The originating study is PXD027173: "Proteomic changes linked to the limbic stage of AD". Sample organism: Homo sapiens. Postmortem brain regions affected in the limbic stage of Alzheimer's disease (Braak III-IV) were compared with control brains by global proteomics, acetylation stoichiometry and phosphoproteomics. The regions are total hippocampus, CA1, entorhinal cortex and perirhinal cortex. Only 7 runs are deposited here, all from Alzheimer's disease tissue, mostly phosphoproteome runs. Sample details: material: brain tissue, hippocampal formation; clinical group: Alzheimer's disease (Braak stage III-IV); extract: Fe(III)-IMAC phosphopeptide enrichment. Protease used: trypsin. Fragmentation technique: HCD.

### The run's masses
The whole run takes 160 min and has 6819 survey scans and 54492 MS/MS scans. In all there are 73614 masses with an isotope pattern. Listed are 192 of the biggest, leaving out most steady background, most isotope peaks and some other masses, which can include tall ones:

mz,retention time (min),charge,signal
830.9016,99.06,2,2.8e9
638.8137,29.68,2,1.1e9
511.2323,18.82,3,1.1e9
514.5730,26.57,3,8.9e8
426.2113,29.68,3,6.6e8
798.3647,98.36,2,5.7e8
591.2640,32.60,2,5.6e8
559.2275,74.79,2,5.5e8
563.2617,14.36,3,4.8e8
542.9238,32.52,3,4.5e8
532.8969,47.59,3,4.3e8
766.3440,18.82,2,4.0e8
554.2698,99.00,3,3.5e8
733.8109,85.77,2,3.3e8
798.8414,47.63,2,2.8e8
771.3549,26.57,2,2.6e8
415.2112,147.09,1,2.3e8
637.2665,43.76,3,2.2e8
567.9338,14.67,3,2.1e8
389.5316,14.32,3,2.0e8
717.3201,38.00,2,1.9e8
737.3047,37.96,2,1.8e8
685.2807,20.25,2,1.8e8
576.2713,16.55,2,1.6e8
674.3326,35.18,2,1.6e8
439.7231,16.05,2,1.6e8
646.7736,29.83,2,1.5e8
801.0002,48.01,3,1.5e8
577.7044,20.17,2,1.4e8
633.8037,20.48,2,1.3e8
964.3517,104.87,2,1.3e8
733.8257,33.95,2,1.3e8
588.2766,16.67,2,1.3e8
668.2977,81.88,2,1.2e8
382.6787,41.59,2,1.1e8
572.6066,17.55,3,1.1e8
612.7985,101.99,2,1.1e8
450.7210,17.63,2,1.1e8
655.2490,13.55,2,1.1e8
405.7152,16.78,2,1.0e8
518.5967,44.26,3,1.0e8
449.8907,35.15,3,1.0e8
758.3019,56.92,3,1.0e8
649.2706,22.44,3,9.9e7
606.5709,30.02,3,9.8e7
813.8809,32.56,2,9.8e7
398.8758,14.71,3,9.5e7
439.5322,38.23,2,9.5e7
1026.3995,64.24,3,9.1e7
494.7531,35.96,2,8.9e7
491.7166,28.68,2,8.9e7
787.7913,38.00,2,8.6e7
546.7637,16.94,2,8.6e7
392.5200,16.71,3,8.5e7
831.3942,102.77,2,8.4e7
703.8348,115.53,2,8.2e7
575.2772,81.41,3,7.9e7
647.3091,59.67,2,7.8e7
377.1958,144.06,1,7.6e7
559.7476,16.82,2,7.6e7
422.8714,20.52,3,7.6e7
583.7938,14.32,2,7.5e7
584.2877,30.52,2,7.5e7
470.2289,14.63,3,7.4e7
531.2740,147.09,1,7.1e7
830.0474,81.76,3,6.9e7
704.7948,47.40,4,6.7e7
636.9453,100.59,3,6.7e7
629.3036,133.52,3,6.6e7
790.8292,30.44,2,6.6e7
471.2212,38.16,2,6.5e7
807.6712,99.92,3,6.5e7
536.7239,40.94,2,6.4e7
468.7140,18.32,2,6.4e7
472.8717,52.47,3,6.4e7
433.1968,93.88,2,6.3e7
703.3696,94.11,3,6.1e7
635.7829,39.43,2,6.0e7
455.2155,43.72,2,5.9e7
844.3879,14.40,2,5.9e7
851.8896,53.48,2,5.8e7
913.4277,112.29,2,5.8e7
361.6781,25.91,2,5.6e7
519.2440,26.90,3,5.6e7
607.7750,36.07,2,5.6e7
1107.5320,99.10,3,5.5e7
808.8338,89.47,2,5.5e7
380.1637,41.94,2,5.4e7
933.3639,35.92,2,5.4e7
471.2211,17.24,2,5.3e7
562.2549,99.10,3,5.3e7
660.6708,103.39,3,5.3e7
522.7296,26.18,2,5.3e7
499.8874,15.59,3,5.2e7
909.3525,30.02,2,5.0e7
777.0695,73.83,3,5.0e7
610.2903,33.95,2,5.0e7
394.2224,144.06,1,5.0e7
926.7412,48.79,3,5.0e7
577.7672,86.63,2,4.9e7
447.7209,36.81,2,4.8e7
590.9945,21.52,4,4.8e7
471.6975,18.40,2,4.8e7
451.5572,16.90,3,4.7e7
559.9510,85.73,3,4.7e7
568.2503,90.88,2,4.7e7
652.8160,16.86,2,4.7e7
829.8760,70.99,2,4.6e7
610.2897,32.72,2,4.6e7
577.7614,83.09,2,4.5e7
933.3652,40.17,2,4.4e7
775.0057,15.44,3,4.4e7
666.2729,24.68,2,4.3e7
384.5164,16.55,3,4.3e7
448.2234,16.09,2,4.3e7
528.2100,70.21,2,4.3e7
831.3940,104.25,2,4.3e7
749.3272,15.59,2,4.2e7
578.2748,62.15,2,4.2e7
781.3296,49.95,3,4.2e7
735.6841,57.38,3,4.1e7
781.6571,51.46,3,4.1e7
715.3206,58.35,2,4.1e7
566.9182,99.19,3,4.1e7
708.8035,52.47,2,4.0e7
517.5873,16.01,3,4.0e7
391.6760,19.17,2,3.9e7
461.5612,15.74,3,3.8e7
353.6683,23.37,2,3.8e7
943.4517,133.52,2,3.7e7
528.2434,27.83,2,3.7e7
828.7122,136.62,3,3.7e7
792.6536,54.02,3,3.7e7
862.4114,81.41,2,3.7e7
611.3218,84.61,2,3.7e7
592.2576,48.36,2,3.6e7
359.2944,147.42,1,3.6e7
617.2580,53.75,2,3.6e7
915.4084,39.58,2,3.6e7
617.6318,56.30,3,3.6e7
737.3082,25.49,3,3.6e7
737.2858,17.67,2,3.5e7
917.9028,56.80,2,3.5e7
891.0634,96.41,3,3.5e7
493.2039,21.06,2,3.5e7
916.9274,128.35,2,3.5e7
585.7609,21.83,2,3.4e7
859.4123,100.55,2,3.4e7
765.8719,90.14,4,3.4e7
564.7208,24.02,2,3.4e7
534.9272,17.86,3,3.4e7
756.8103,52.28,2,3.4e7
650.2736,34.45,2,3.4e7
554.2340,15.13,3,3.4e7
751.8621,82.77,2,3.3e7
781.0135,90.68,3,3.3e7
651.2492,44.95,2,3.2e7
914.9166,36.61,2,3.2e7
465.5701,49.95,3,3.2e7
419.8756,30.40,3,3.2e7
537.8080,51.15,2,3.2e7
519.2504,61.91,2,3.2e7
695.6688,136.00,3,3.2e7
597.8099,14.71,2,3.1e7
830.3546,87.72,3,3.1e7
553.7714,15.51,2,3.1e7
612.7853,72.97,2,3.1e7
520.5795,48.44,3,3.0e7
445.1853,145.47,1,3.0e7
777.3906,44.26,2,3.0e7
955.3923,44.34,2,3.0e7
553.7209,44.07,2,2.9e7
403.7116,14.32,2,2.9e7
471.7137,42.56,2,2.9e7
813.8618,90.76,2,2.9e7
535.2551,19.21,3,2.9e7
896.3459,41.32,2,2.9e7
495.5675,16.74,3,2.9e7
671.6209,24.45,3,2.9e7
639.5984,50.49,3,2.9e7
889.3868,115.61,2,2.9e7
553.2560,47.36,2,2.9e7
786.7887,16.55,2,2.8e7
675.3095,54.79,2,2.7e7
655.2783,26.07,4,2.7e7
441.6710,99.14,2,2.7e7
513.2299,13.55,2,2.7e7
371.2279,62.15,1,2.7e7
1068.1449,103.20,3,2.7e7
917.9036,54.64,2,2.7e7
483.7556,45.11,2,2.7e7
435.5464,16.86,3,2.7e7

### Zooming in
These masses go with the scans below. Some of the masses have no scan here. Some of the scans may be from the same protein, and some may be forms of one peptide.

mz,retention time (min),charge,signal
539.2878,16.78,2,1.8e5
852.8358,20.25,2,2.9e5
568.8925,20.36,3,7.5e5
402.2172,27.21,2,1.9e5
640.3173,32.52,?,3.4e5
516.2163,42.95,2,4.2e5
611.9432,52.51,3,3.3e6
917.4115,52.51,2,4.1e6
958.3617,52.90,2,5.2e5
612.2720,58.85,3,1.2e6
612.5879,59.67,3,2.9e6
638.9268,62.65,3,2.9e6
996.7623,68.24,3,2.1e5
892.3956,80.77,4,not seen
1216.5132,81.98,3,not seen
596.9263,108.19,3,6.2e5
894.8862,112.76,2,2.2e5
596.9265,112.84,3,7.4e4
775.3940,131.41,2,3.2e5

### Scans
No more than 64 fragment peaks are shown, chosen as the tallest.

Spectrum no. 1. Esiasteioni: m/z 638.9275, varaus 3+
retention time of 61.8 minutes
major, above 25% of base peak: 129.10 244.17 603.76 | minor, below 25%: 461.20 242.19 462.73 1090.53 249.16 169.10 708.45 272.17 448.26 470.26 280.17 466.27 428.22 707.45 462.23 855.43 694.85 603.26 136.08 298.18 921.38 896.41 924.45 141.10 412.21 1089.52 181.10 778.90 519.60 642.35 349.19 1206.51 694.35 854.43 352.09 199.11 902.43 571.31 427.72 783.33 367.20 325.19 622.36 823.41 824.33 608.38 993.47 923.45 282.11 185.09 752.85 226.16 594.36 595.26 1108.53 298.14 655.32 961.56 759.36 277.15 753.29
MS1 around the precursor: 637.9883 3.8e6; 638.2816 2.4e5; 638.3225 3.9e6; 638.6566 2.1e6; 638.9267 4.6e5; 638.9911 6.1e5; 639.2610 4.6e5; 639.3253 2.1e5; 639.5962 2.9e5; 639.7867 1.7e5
Proposed sequence: GEQVS[Phospho]QN[Deamidated]GLPAEQGS[Phospho]PR
Chance of being right: 75%
Protein: Spectrin beta chain, non-erythrocytic 1 (SPTBN1, Q01082), if the peptide is right
Interpreted peaks:
603.76: y(11)^2+
461.20: y(8)^2+
272.17: y(2)
921.38: y(8)
896.41: b(9)-98
412.21: y(8)-98^2+
1206.51: y(11)
783.33: b(8)-98
823.41: y(8)-98
824.33: y(7)
993.47: b(10)-98
1108.53: y(11)-98
655.32: y(6)-98
753.29: y(6)

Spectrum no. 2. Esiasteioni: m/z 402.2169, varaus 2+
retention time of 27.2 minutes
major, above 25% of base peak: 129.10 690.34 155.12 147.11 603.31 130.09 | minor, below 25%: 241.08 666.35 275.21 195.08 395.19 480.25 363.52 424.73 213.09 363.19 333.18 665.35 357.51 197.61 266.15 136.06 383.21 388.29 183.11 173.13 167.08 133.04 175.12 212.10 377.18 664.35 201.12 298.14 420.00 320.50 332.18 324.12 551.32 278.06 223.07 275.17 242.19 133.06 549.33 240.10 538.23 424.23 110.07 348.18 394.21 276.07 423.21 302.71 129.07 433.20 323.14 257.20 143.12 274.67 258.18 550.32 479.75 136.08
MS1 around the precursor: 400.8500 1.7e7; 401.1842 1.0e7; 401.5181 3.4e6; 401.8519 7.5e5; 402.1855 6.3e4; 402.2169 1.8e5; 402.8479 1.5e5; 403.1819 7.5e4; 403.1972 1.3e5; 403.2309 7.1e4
Proposed sequence: LSGIEER
Chance of being right: 35%
Protein: Spectrin beta chain, non-erythrocytic 1 (SPTBN1, Q01082), if the peptide is right
Interpreted peaks:
690.34: y(6)
603.31: y(5)
183.11: b(2)-18
173.13: a(2)
175.12: y(1)
201.12: b(2)
433.20: y(3)

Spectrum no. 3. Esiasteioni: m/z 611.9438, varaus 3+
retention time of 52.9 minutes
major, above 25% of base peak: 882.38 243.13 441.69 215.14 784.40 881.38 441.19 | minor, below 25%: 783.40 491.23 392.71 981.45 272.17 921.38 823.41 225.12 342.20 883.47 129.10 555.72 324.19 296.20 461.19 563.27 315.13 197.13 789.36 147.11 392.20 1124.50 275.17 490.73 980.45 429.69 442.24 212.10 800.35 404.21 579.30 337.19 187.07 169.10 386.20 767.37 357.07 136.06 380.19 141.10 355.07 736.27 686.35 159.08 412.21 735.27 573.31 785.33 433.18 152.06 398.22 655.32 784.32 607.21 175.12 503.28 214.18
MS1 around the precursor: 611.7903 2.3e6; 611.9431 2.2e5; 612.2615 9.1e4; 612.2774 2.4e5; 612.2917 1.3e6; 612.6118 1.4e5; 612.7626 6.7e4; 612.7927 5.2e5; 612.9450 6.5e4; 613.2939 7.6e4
Proposed sequence: GEQVSQNGLPAEQGS[Phospho]PR
Chance of being right: 90%
Protein: Spectrin beta chain, non-erythrocytic 1 (SPTBN1, Q01082)
Interpreted peaks:
272.17: y(2)
921.38: y(8)
823.41: y(8)-98
461.19: y(8)^2+
315.13: b(3)
800.35: b(8)
187.07: b(2)
736.27: y(6)-17
159.08: a(2)
412.21: y(8)-98^2+
398.22: y(4)-98
655.32: y(6)-98
175.12: y(1)

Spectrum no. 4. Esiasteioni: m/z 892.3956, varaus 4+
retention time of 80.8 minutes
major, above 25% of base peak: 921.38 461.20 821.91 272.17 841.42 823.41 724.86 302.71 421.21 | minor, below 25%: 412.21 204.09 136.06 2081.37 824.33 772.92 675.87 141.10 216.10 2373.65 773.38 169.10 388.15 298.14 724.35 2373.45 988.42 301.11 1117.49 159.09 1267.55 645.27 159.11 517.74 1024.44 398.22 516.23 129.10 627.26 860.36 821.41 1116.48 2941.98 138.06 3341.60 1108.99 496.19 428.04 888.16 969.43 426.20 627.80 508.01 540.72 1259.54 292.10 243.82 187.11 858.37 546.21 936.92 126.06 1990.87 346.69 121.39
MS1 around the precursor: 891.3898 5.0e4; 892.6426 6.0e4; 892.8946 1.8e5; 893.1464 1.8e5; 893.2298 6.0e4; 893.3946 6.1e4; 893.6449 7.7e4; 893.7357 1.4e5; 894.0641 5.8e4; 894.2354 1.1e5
Against scan 3, this peptide measures about 1732.74 Da heavier. Recurring here: scan 3's y(2), y(8) and y(8)^2+.
Proposed sequence: VSEEAESQQQWDTSKGEQVSQNGLPAEQGS[Phospho]PR
Chance of being right: 90%
Protein: Spectrin beta chain, non-erythrocytic 1 (SPTBN1, Q01082)
Interpreted peaks:
921.38: y(8)
461.20: y(8)^2+
272.17: y(2)
823.41: y(8)-98
412.21: y(8)-98^2+
824.33: y(7)
216.10: int. SQ
169.10: b(2)-18
298.14: b(3)-18
988.42: b(9)
1117.49: b(20)^2+
159.09: immonium W
645.27: b(6)
159.11: a(2)
517.74: y(9)^2+
1024.44: b(18)^2+
398.22: y(4)-98
516.23: b(5)
627.26: b(6)-18
860.36: b(8)
1116.48: b(10)
1108.99: b(20)-17^2+
496.19: y(4)
426.20: int. PAEQ
187.11: b(2)

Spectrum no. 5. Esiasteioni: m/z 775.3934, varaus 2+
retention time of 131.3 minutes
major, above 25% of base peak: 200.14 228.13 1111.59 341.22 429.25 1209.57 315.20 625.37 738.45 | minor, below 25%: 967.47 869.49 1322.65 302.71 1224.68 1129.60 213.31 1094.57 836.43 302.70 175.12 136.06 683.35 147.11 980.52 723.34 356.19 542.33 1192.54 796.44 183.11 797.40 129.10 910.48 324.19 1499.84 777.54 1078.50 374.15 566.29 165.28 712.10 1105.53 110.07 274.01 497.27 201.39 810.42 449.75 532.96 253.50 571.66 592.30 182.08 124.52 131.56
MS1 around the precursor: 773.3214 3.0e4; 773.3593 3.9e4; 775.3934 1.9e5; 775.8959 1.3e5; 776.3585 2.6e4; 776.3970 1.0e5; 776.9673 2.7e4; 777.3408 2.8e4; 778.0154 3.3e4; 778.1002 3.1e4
Proposed sequence: NLINQMLT[Phospho]INPAK
Chance of being right: 99%
Protein: Calcium/calmodulin-dependent protein kinase type II subunit beta (CAMK2B, Q13554) (or a close relative)
Interpreted peaks:
200.14: a(2)
228.13: b(2)
1111.59: y(10)-98
341.22: b(3)
429.25: y(4)
1209.57: y(10)
315.20: y(3)
625.37: y(6)-98
738.45: y(7)-98
967.47: y(8)
869.49: y(8)-98
1322.65: y(11)
1224.68: y(11)-98
836.43: y(7)
147.11: y(1)
723.34: y(6)
356.19: int. INQ
542.33: y(5)
1192.54: y(10)-17
129.10: y(1)-18
910.48: b(8)-98
324.19: b(3)-17
1078.50: y(9)-17
374.15: int. NQM
566.29: b(5)-17
810.42: b(7)-17

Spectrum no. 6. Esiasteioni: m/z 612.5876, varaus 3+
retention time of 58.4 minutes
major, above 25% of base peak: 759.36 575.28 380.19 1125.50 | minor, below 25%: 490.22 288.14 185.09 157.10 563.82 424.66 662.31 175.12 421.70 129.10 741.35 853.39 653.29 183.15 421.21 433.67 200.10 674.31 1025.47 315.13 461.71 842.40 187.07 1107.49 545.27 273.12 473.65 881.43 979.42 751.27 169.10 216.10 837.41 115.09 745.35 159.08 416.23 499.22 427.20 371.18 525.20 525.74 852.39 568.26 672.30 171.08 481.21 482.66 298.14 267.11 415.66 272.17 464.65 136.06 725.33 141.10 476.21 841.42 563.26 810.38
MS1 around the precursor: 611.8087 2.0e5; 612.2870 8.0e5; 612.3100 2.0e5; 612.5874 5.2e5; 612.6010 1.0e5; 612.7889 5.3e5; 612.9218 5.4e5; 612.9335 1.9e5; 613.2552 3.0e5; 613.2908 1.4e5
Proposed sequence: TS[Phospho]SKESS[Phospho]PIPSPTSDR
Chance of being right: 30%
Other contenders: TSSKES[Phospho]S[Phospho]PIPSPTSDR (15%); T[Phospho]SSKESS[Phospho]PIPSPTSDR (15%); TSS[Phospho]KESS[Phospho]PIPSPTSDR (10%)
Protein: Spectrin beta chain, non-erythrocytic 1 (SPTBN1, Q01082), if the peptide is right
Interpreted peaks, taking the likeliest candidate:
759.36: y(7)
575.28: y(5)
380.19: y(7)^2+
288.14: y(5)^2+
185.09: int. PS
157.10: int. PS-28
662.31: y(6)
175.12: y(1)
741.35: y(7)-18
433.67: b(8)-98^2+
273.12: y(2)-17
473.65: b(8)-18^2+
979.42: b(9)-98
371.18: y(7)-18^2+
171.08: b(2)-98
482.66: b(8)^2+

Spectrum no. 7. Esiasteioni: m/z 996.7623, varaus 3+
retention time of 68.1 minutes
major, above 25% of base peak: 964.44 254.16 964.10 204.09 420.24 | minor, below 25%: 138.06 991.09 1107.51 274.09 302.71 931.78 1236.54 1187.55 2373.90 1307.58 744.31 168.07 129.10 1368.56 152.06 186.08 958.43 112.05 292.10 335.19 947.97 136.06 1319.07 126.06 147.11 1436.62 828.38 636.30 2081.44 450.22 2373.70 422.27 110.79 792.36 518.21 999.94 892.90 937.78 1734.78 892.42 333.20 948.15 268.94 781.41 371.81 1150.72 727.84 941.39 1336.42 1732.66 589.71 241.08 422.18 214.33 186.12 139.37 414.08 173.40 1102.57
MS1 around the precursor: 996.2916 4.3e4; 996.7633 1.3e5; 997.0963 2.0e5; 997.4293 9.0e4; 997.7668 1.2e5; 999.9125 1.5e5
Proposed sequence: RPPS[Phospho]PEPSTKVS[Phospho]EEAESQQQWDTSK
Chance of being right: 60%
Other contenders: RPPS[Phospho]PEPS[Phospho]TKVSEEAESQQQWDTSK (25%); RPPS[Phospho]PEPST[Phospho]KVSEEAESQQQWDTSK (15%)
Protein: Spectrin beta chain, non-erythrocytic 1 (SPTBN1, Q01082)
Interpreted peaks, taking the likeliest candidate:
964.44: parent-98^3+ isotope
254.16: b(2)
964.10: parent-98^3+
420.24: b(4)-98
991.09: parent-17^3+
1107.51: y(9)
1236.54: y(10)
1307.58: y(11)
744.31: b(6)
129.10: y(1)-18
335.19: y(3)
1319.07: y(23)-98^2+
147.11: y(1)
1436.62: y(12)
636.30: y(5)
450.22: y(4)
792.36: b(14)-98^2+
518.21: b(4)
999.94: b(18)-98^2+
892.42: y(7)
333.20: b(3)-18
727.84: b(13)-98^2+
941.39: b(16)^2+
1732.66: y(14)

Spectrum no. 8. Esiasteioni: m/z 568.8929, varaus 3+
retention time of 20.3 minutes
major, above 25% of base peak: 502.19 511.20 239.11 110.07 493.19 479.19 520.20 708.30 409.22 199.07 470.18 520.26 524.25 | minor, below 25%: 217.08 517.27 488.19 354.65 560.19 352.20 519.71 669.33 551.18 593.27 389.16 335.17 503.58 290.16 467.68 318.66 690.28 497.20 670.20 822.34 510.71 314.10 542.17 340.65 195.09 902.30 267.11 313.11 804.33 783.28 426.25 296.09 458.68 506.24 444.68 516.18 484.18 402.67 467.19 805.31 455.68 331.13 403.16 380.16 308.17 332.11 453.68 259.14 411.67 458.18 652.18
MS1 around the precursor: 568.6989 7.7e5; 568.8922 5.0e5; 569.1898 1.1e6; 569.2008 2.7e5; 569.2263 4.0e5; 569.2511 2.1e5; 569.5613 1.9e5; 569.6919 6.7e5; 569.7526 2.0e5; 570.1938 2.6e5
Proposed sequence: HEVSASTQS[Phospho]T[Phospho]PASSR
Chance of being right: 25%
Other contenders: HEVSAS[Phospho]TQS[Phospho]TPASSR (10%); HEVSAST[Phospho]QS[Phospho]TPASSR (10%); HEVSAST[Phospho]QST[Phospho]PASSR (5%)
Protein: Spectrin beta chain, non-erythrocytic 1 (SPTBN1, Q01082), if the peptide is right
Interpreted peaks, taking the likeliest candidate:
239.11: a(2)
110.07: immonium H
524.25: b(5)
517.27: y(5)
593.27: b(6)-18
267.11: b(2)
506.24: b(5)-18
259.14: y(5)^2+

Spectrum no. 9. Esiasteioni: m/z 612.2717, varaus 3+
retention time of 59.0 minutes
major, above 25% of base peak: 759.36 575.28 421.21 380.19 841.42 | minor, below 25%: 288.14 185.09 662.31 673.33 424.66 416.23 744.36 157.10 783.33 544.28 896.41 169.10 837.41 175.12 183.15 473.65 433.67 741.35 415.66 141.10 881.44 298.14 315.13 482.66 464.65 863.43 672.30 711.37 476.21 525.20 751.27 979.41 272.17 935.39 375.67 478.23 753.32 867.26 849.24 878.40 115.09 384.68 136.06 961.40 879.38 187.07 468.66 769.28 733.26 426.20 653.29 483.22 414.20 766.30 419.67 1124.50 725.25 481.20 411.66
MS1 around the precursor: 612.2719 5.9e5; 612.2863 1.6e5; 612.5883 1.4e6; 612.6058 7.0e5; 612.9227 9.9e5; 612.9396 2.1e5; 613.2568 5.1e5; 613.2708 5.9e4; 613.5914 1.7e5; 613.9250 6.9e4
Against scan 3, this peptide measures about 0.98 Da heavier. Recurring here: that scan's b(2), b(3), y(1) and y(2).
Proposed sequence: GEQVS[Phospho]QN[Deamidated]GLPAEQGSPR
Chance of being right: 85%
Protein: Spectrin beta chain, non-erythrocytic 1 (SPTBN1, Q01082)
Interpreted peaks:
421.21: y(8)^2+
841.42: y(8)
673.33: y(6)
416.23: y(4)
744.36: y(7)
783.33: b(8)-98
544.28: y(5)
896.41: b(9)-98
175.12: y(1)
298.14: int. PAE
315.13: b(3)
272.17: y(2)
187.07: b(2)
426.20: int. PAEQ
483.22: b(5)-98
414.20: b(4)

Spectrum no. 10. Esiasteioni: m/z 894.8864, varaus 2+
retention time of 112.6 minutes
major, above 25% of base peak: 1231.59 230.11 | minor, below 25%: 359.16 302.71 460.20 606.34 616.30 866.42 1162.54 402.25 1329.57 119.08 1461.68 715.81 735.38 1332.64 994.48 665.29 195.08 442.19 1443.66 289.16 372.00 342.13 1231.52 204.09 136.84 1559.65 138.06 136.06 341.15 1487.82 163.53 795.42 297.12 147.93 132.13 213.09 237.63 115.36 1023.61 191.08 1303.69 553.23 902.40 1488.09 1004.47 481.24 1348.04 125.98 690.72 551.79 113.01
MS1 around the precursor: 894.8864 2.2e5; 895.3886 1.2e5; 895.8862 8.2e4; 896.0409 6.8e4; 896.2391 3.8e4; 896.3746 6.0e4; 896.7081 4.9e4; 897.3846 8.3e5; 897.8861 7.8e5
Proposed sequence: TQETPS[Phospho]AQMEGFLNR
Chance of being right: 99%
Protein: Spectrin beta chain, non-erythrocytic 1 (SPTBN1, Q01082)
Interpreted peaks:
1231.59: y(11)-98
230.11: b(2)
359.16: b(3)
460.20: b(4)
606.34: y(5)
616.30: y(11)-98^2+
866.42: y(7)
402.25: y(3)
1329.57: y(11)
1461.68: y(13)-98
715.81: y(12)^2+
735.38: y(6)
1332.64: y(12)-98
994.48: y(8)
665.29: y(11)^2+
442.19: b(4)-18
289.16: y(2)
342.13: b(3)-17
1559.65: y(13)
341.15: b(3)-18
213.09: b(2)-17

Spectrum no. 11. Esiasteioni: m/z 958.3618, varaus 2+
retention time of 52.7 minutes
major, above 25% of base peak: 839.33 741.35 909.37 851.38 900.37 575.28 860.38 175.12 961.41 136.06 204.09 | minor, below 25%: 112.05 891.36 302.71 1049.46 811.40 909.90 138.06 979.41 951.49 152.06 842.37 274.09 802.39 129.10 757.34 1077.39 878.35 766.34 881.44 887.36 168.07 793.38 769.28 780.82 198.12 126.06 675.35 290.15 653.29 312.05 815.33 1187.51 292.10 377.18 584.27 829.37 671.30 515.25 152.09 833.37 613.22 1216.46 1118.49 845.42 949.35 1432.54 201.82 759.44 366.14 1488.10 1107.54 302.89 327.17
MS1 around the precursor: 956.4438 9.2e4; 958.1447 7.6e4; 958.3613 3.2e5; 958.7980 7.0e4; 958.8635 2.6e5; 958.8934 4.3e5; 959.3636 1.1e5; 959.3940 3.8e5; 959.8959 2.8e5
Proposed sequence: TSS[Phospho]KESS[Phospho]PIPS[Phospho]PTSDR
Chance of being right: 80%
Other contenders: T[Phospho]SSKESS[Phospho]PIPS[Phospho]PTSDR (10%); TS[Phospho]SKESS[Phospho]PIPS[Phospho]PTSDR (5%)
Protein: Spectrin beta chain, non-erythrocytic 1 (SPTBN1, Q01082)
Interpreted peaks, taking the likeliest candidate:
839.33: y(7)
741.35: y(7)-98
909.37: parent-98^2+
575.28: y(5)
175.12: y(1)
1049.46: y(9)
979.41: b(9)-98
951.49: y(9)-98
1077.39: b(9)
769.28: b(7)-98
780.82: y(13)^2+
290.15: y(2)
815.33: y(14)-98^2+
377.18: y(3)
515.25: b(5)-98
613.22: b(5)
1216.46: y(10)
1118.49: y(10)-98
949.35: parent-18^2+
1432.54: y(12)

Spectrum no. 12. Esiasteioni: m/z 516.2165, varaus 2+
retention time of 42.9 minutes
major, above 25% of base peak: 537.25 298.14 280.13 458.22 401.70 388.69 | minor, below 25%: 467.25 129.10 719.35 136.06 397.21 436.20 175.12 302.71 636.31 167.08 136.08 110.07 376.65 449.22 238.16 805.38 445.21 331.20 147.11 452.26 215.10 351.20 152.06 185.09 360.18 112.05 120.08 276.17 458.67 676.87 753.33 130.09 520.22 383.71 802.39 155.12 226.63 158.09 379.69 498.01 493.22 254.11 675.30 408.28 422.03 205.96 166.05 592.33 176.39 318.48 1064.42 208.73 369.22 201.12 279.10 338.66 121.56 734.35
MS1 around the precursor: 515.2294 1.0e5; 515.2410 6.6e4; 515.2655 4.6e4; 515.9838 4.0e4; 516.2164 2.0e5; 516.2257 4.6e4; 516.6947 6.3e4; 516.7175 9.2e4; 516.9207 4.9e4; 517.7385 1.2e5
Proposed sequence: [Acetyl]-ATT[Phospho]VTC[Carbamidomethyl]TR
Chance of being right: 99%
Protein: Calcium/calmodulin-dependent protein kinase type II subunit beta (CAMK2B, Q13554)
Interpreted peaks:
537.25: y(4)
298.14: b(3)-98
719.35: y(6)-98
397.21: b(4)-98
436.20: y(3)
175.12: y(1)
636.31: y(5)
215.10: b(2)
360.18: y(6)-98^2+
276.17: y(2)
520.22: y(4)-17
158.09: y(1)-17

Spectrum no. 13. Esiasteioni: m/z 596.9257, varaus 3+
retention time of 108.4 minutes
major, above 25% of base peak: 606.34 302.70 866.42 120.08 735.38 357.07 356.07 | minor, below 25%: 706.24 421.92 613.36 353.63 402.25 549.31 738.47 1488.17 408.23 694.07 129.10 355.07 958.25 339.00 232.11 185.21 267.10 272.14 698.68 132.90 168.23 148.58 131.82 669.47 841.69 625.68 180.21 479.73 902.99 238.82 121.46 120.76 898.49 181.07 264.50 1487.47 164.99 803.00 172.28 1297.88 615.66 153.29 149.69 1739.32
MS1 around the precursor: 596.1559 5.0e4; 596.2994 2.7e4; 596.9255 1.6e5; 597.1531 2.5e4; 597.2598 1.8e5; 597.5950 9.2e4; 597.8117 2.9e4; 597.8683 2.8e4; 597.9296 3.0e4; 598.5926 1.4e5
Proposed sequence: T[Phospho]QETPSAQMEGFLNR
Chance of being right: 40%
Other contenders: TQET[Phospho]PSAQMEGFLNR (35%); TQETPS[Phospho]AQMEGFLNR (10%)
Protein: Spectrin beta chain, non-erythrocytic 1 (SPTBN1, Q01082)
Interpreted peaks, taking the likeliest candidate:
606.34: y(5)
866.42: y(7)
120.08: immonium F
735.38: y(6)
706.24: b(6)-18
402.25: y(3)
549.31: y(4)
272.14: y(2)-17

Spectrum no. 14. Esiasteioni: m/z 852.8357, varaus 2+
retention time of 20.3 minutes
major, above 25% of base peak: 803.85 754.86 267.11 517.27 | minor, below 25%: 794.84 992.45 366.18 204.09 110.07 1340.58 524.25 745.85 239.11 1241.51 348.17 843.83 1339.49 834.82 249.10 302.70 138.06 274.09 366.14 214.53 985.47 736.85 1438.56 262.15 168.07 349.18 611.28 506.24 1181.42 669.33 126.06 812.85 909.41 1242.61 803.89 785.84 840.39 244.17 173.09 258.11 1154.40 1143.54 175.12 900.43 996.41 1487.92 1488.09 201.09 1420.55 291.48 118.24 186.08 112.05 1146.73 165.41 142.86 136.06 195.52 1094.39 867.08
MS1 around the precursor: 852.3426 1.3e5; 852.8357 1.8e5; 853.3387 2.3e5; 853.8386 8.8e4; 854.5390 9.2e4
Proposed sequence: HEVSASTQS[Phospho]T[Phospho]PASSR
Chance of being right: 95%
Protein: Spectrin beta chain, non-erythrocytic 1 (SPTBN1, Q01082)
Interpreted peaks:
803.85: parent-98^2+
267.11: b(2)
517.27: y(5)
366.18: b(3)
110.07: immonium H
1340.58: y(13)-98
524.25: b(5)
239.11: a(2)
1241.51: y(12)-98
348.17: b(3)-18
843.83: parent-18^2+
1339.49: y(12)
249.10: b(2)-18
1438.56: y(13)
262.15: y(2)
349.18: y(3)
611.28: b(6)
506.24: b(5)-18
1181.42: y(10)
909.41: b(9)-98
840.39: b(8)
175.12: y(1)
996.41: y(9)-98
1420.55: y(13)-18
1094.39: y(9)

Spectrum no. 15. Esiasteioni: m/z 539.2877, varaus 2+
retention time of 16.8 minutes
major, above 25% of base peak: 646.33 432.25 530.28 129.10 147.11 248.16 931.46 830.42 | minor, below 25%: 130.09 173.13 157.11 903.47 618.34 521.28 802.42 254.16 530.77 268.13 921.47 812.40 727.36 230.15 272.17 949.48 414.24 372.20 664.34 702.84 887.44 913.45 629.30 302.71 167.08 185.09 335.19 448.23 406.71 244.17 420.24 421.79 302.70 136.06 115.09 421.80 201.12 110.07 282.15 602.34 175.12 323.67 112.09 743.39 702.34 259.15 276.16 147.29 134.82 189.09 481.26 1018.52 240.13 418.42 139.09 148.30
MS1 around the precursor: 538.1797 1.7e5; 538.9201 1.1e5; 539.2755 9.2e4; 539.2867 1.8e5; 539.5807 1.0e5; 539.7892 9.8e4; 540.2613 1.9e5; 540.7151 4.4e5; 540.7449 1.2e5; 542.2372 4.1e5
Proposed sequence: RPPS[Dehydrated]PEPSTK
Chance of being right: 85%
Protein: Spectrin beta chain, non-erythrocytic 1 (SPTBN1, Q01082)
Interpreted peaks:
646.33: b(6)
432.25: y(4)
530.28: parent-18^2+
129.10: y(1)-18
147.11: y(1)
248.16: y(2)
931.46: b(9)
830.42: b(8)
130.09: y(1)-17
903.47: a(9)
618.34: a(6)
802.42: a(8)
254.16: b(2)
530.77: parent-17^2+
921.47: y(9)
812.40: b(8)-18
727.36: y(7)
230.15: y(2)-18
414.24: y(4)-18
372.20: b(7)^2+
913.45: b(9)-18
629.30: b(6)-17
167.08: int. PS[Dehydrated]
185.09: int. PS
335.19: y(3)
406.71: b(8)-18^2+
420.24: b(4)
323.67: b(6)^2+
112.09: immonium R-17
743.39: b(7)
259.15: b(5)^2+
189.09: int. ST
139.09: int. PS[Dehydrated]-28

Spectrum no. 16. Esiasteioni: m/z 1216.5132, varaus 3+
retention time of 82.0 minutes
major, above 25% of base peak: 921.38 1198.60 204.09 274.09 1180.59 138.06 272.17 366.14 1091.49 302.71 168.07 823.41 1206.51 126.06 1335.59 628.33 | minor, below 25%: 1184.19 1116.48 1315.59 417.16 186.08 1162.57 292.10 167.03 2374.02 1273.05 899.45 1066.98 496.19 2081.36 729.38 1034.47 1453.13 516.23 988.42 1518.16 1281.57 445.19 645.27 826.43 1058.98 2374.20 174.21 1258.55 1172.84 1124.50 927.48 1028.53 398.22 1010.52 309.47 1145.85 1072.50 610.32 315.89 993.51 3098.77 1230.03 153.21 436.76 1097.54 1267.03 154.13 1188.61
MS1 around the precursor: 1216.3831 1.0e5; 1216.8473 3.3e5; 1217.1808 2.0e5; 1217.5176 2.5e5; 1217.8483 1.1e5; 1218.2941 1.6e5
Against scan 4, this peptide measures about 80.96 Da heavier. Recurring here: scan 4's b(5), b(6), b(9), b(10), y(2), y(4) and y(8).
Proposed sequence: VSEEAESQQQWDT[Phospho]SKGEQVSQN[Deamidated]GLPAEQGS[Phospho]PR
Chance of being right: 90%
Protein: Spectrin beta chain, non-erythrocytic 1 (SPTBN1, Q01082)
Interpreted peaks:
921.38: y(8)
272.17: y(2)
1091.49: y(10)
823.41: y(8)-98
1206.51: y(11)
1116.48: b(10)
417.16: int. SEEA
1066.98: y(20)-98^2+
496.19: y(4)
1034.47: y(9)
1453.13: y(26)-98^2+
516.23: b(5)
988.42: b(9)
1281.57: y(23)-98^2+
445.19: b(4)
645.27: b(6)
1258.55: b(23)-98^2+
1124.50: y(21)-98^2+
398.22: y(4)-98
993.51: y(10)-98
1230.03: b(22)-98^2+

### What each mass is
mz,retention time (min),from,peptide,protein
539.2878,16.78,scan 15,RPPS[Dehydrated]PEPSTK,SPTBN1
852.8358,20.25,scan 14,HEVSASTQS[Phospho]T[Phospho]PASSR,SPTBN1
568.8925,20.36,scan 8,HEVSASTQS[Phospho]T[Phospho]PASSR (only a guess),"SPTBN1, if the peptide is right"
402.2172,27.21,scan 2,LSGIEER (only a guess),"SPTBN1, if the peptide is right"
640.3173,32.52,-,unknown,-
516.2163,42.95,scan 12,[Acetyl]-ATT[Phospho]VTC[Carbamidomethyl]TR,CAMK2B
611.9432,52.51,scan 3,GEQVSQNGLPAEQGS[Phospho]PR,SPTBN1
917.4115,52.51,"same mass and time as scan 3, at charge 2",GEQVSQNGLPAEQGS[Phospho]PR,SPTBN1
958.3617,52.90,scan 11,TSS[Phospho]KESS[Phospho]PIPS[Phospho]PTSDR (site uncertain),SPTBN1
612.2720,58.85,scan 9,GEQVS[Phospho]QN[Deamidated]GLPAEQGSPR,SPTBN1
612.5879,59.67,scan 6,TS[Phospho]SKESS[Phospho]PIPSPTSDR (only a guess),"SPTBN1, if the peptide is right"
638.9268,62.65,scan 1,GEQVS[Phospho]QN[Deamidated]GLPAEQGS[Phospho]PR (uncertain),"SPTBN1, if the peptide is right"
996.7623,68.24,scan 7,RPPS[Phospho]PEPSTKVS[Phospho]EEAESQQQWDTSK (site uncertain),SPTBN1
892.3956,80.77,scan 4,VSEEAESQQQWDTSKGEQVSQNGLPAEQGS[Phospho]PR,SPTBN1
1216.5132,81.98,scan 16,VSEEAESQQQWDT[Phospho]SKGEQVSQN[Deamidated]GLPAEQGS[Phospho]PR,SPTBN1
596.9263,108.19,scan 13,T[Phospho]QETPSAQMEGFLNR (site uncertain),SPTBN1
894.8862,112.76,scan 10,TQETPS[Phospho]AQMEGFLNR,SPTBN1
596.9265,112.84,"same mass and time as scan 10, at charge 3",TQETPS[Phospho]AQMEGFLNR,SPTBN1
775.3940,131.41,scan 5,NLINQMLT[Phospho]INPAK,CAMK2B (or a close relative)

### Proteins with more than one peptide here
- Scans 3, 4, 7, 9, 10, 11, 13, 14, 15 and 16: 7 peptides of Spectrin beta chain, non-erythrocytic 1 (SPTBN1, Q01082). These scans cover residues 2099-2140, 2159-2174, 2192-2206 and 2311-2325 of its 2364 residues. Scans 1, 2, 6 and 8 may belong here too.
- Scans 5 and 12: 2 peptides of Calcium/calmodulin-dependent protein kinase type II subunit beta (CAMK2B, Q13554). These scans cover residues 2-9 and 247-259 of its 666 residues. 1 of the peptides could also come from a close relative.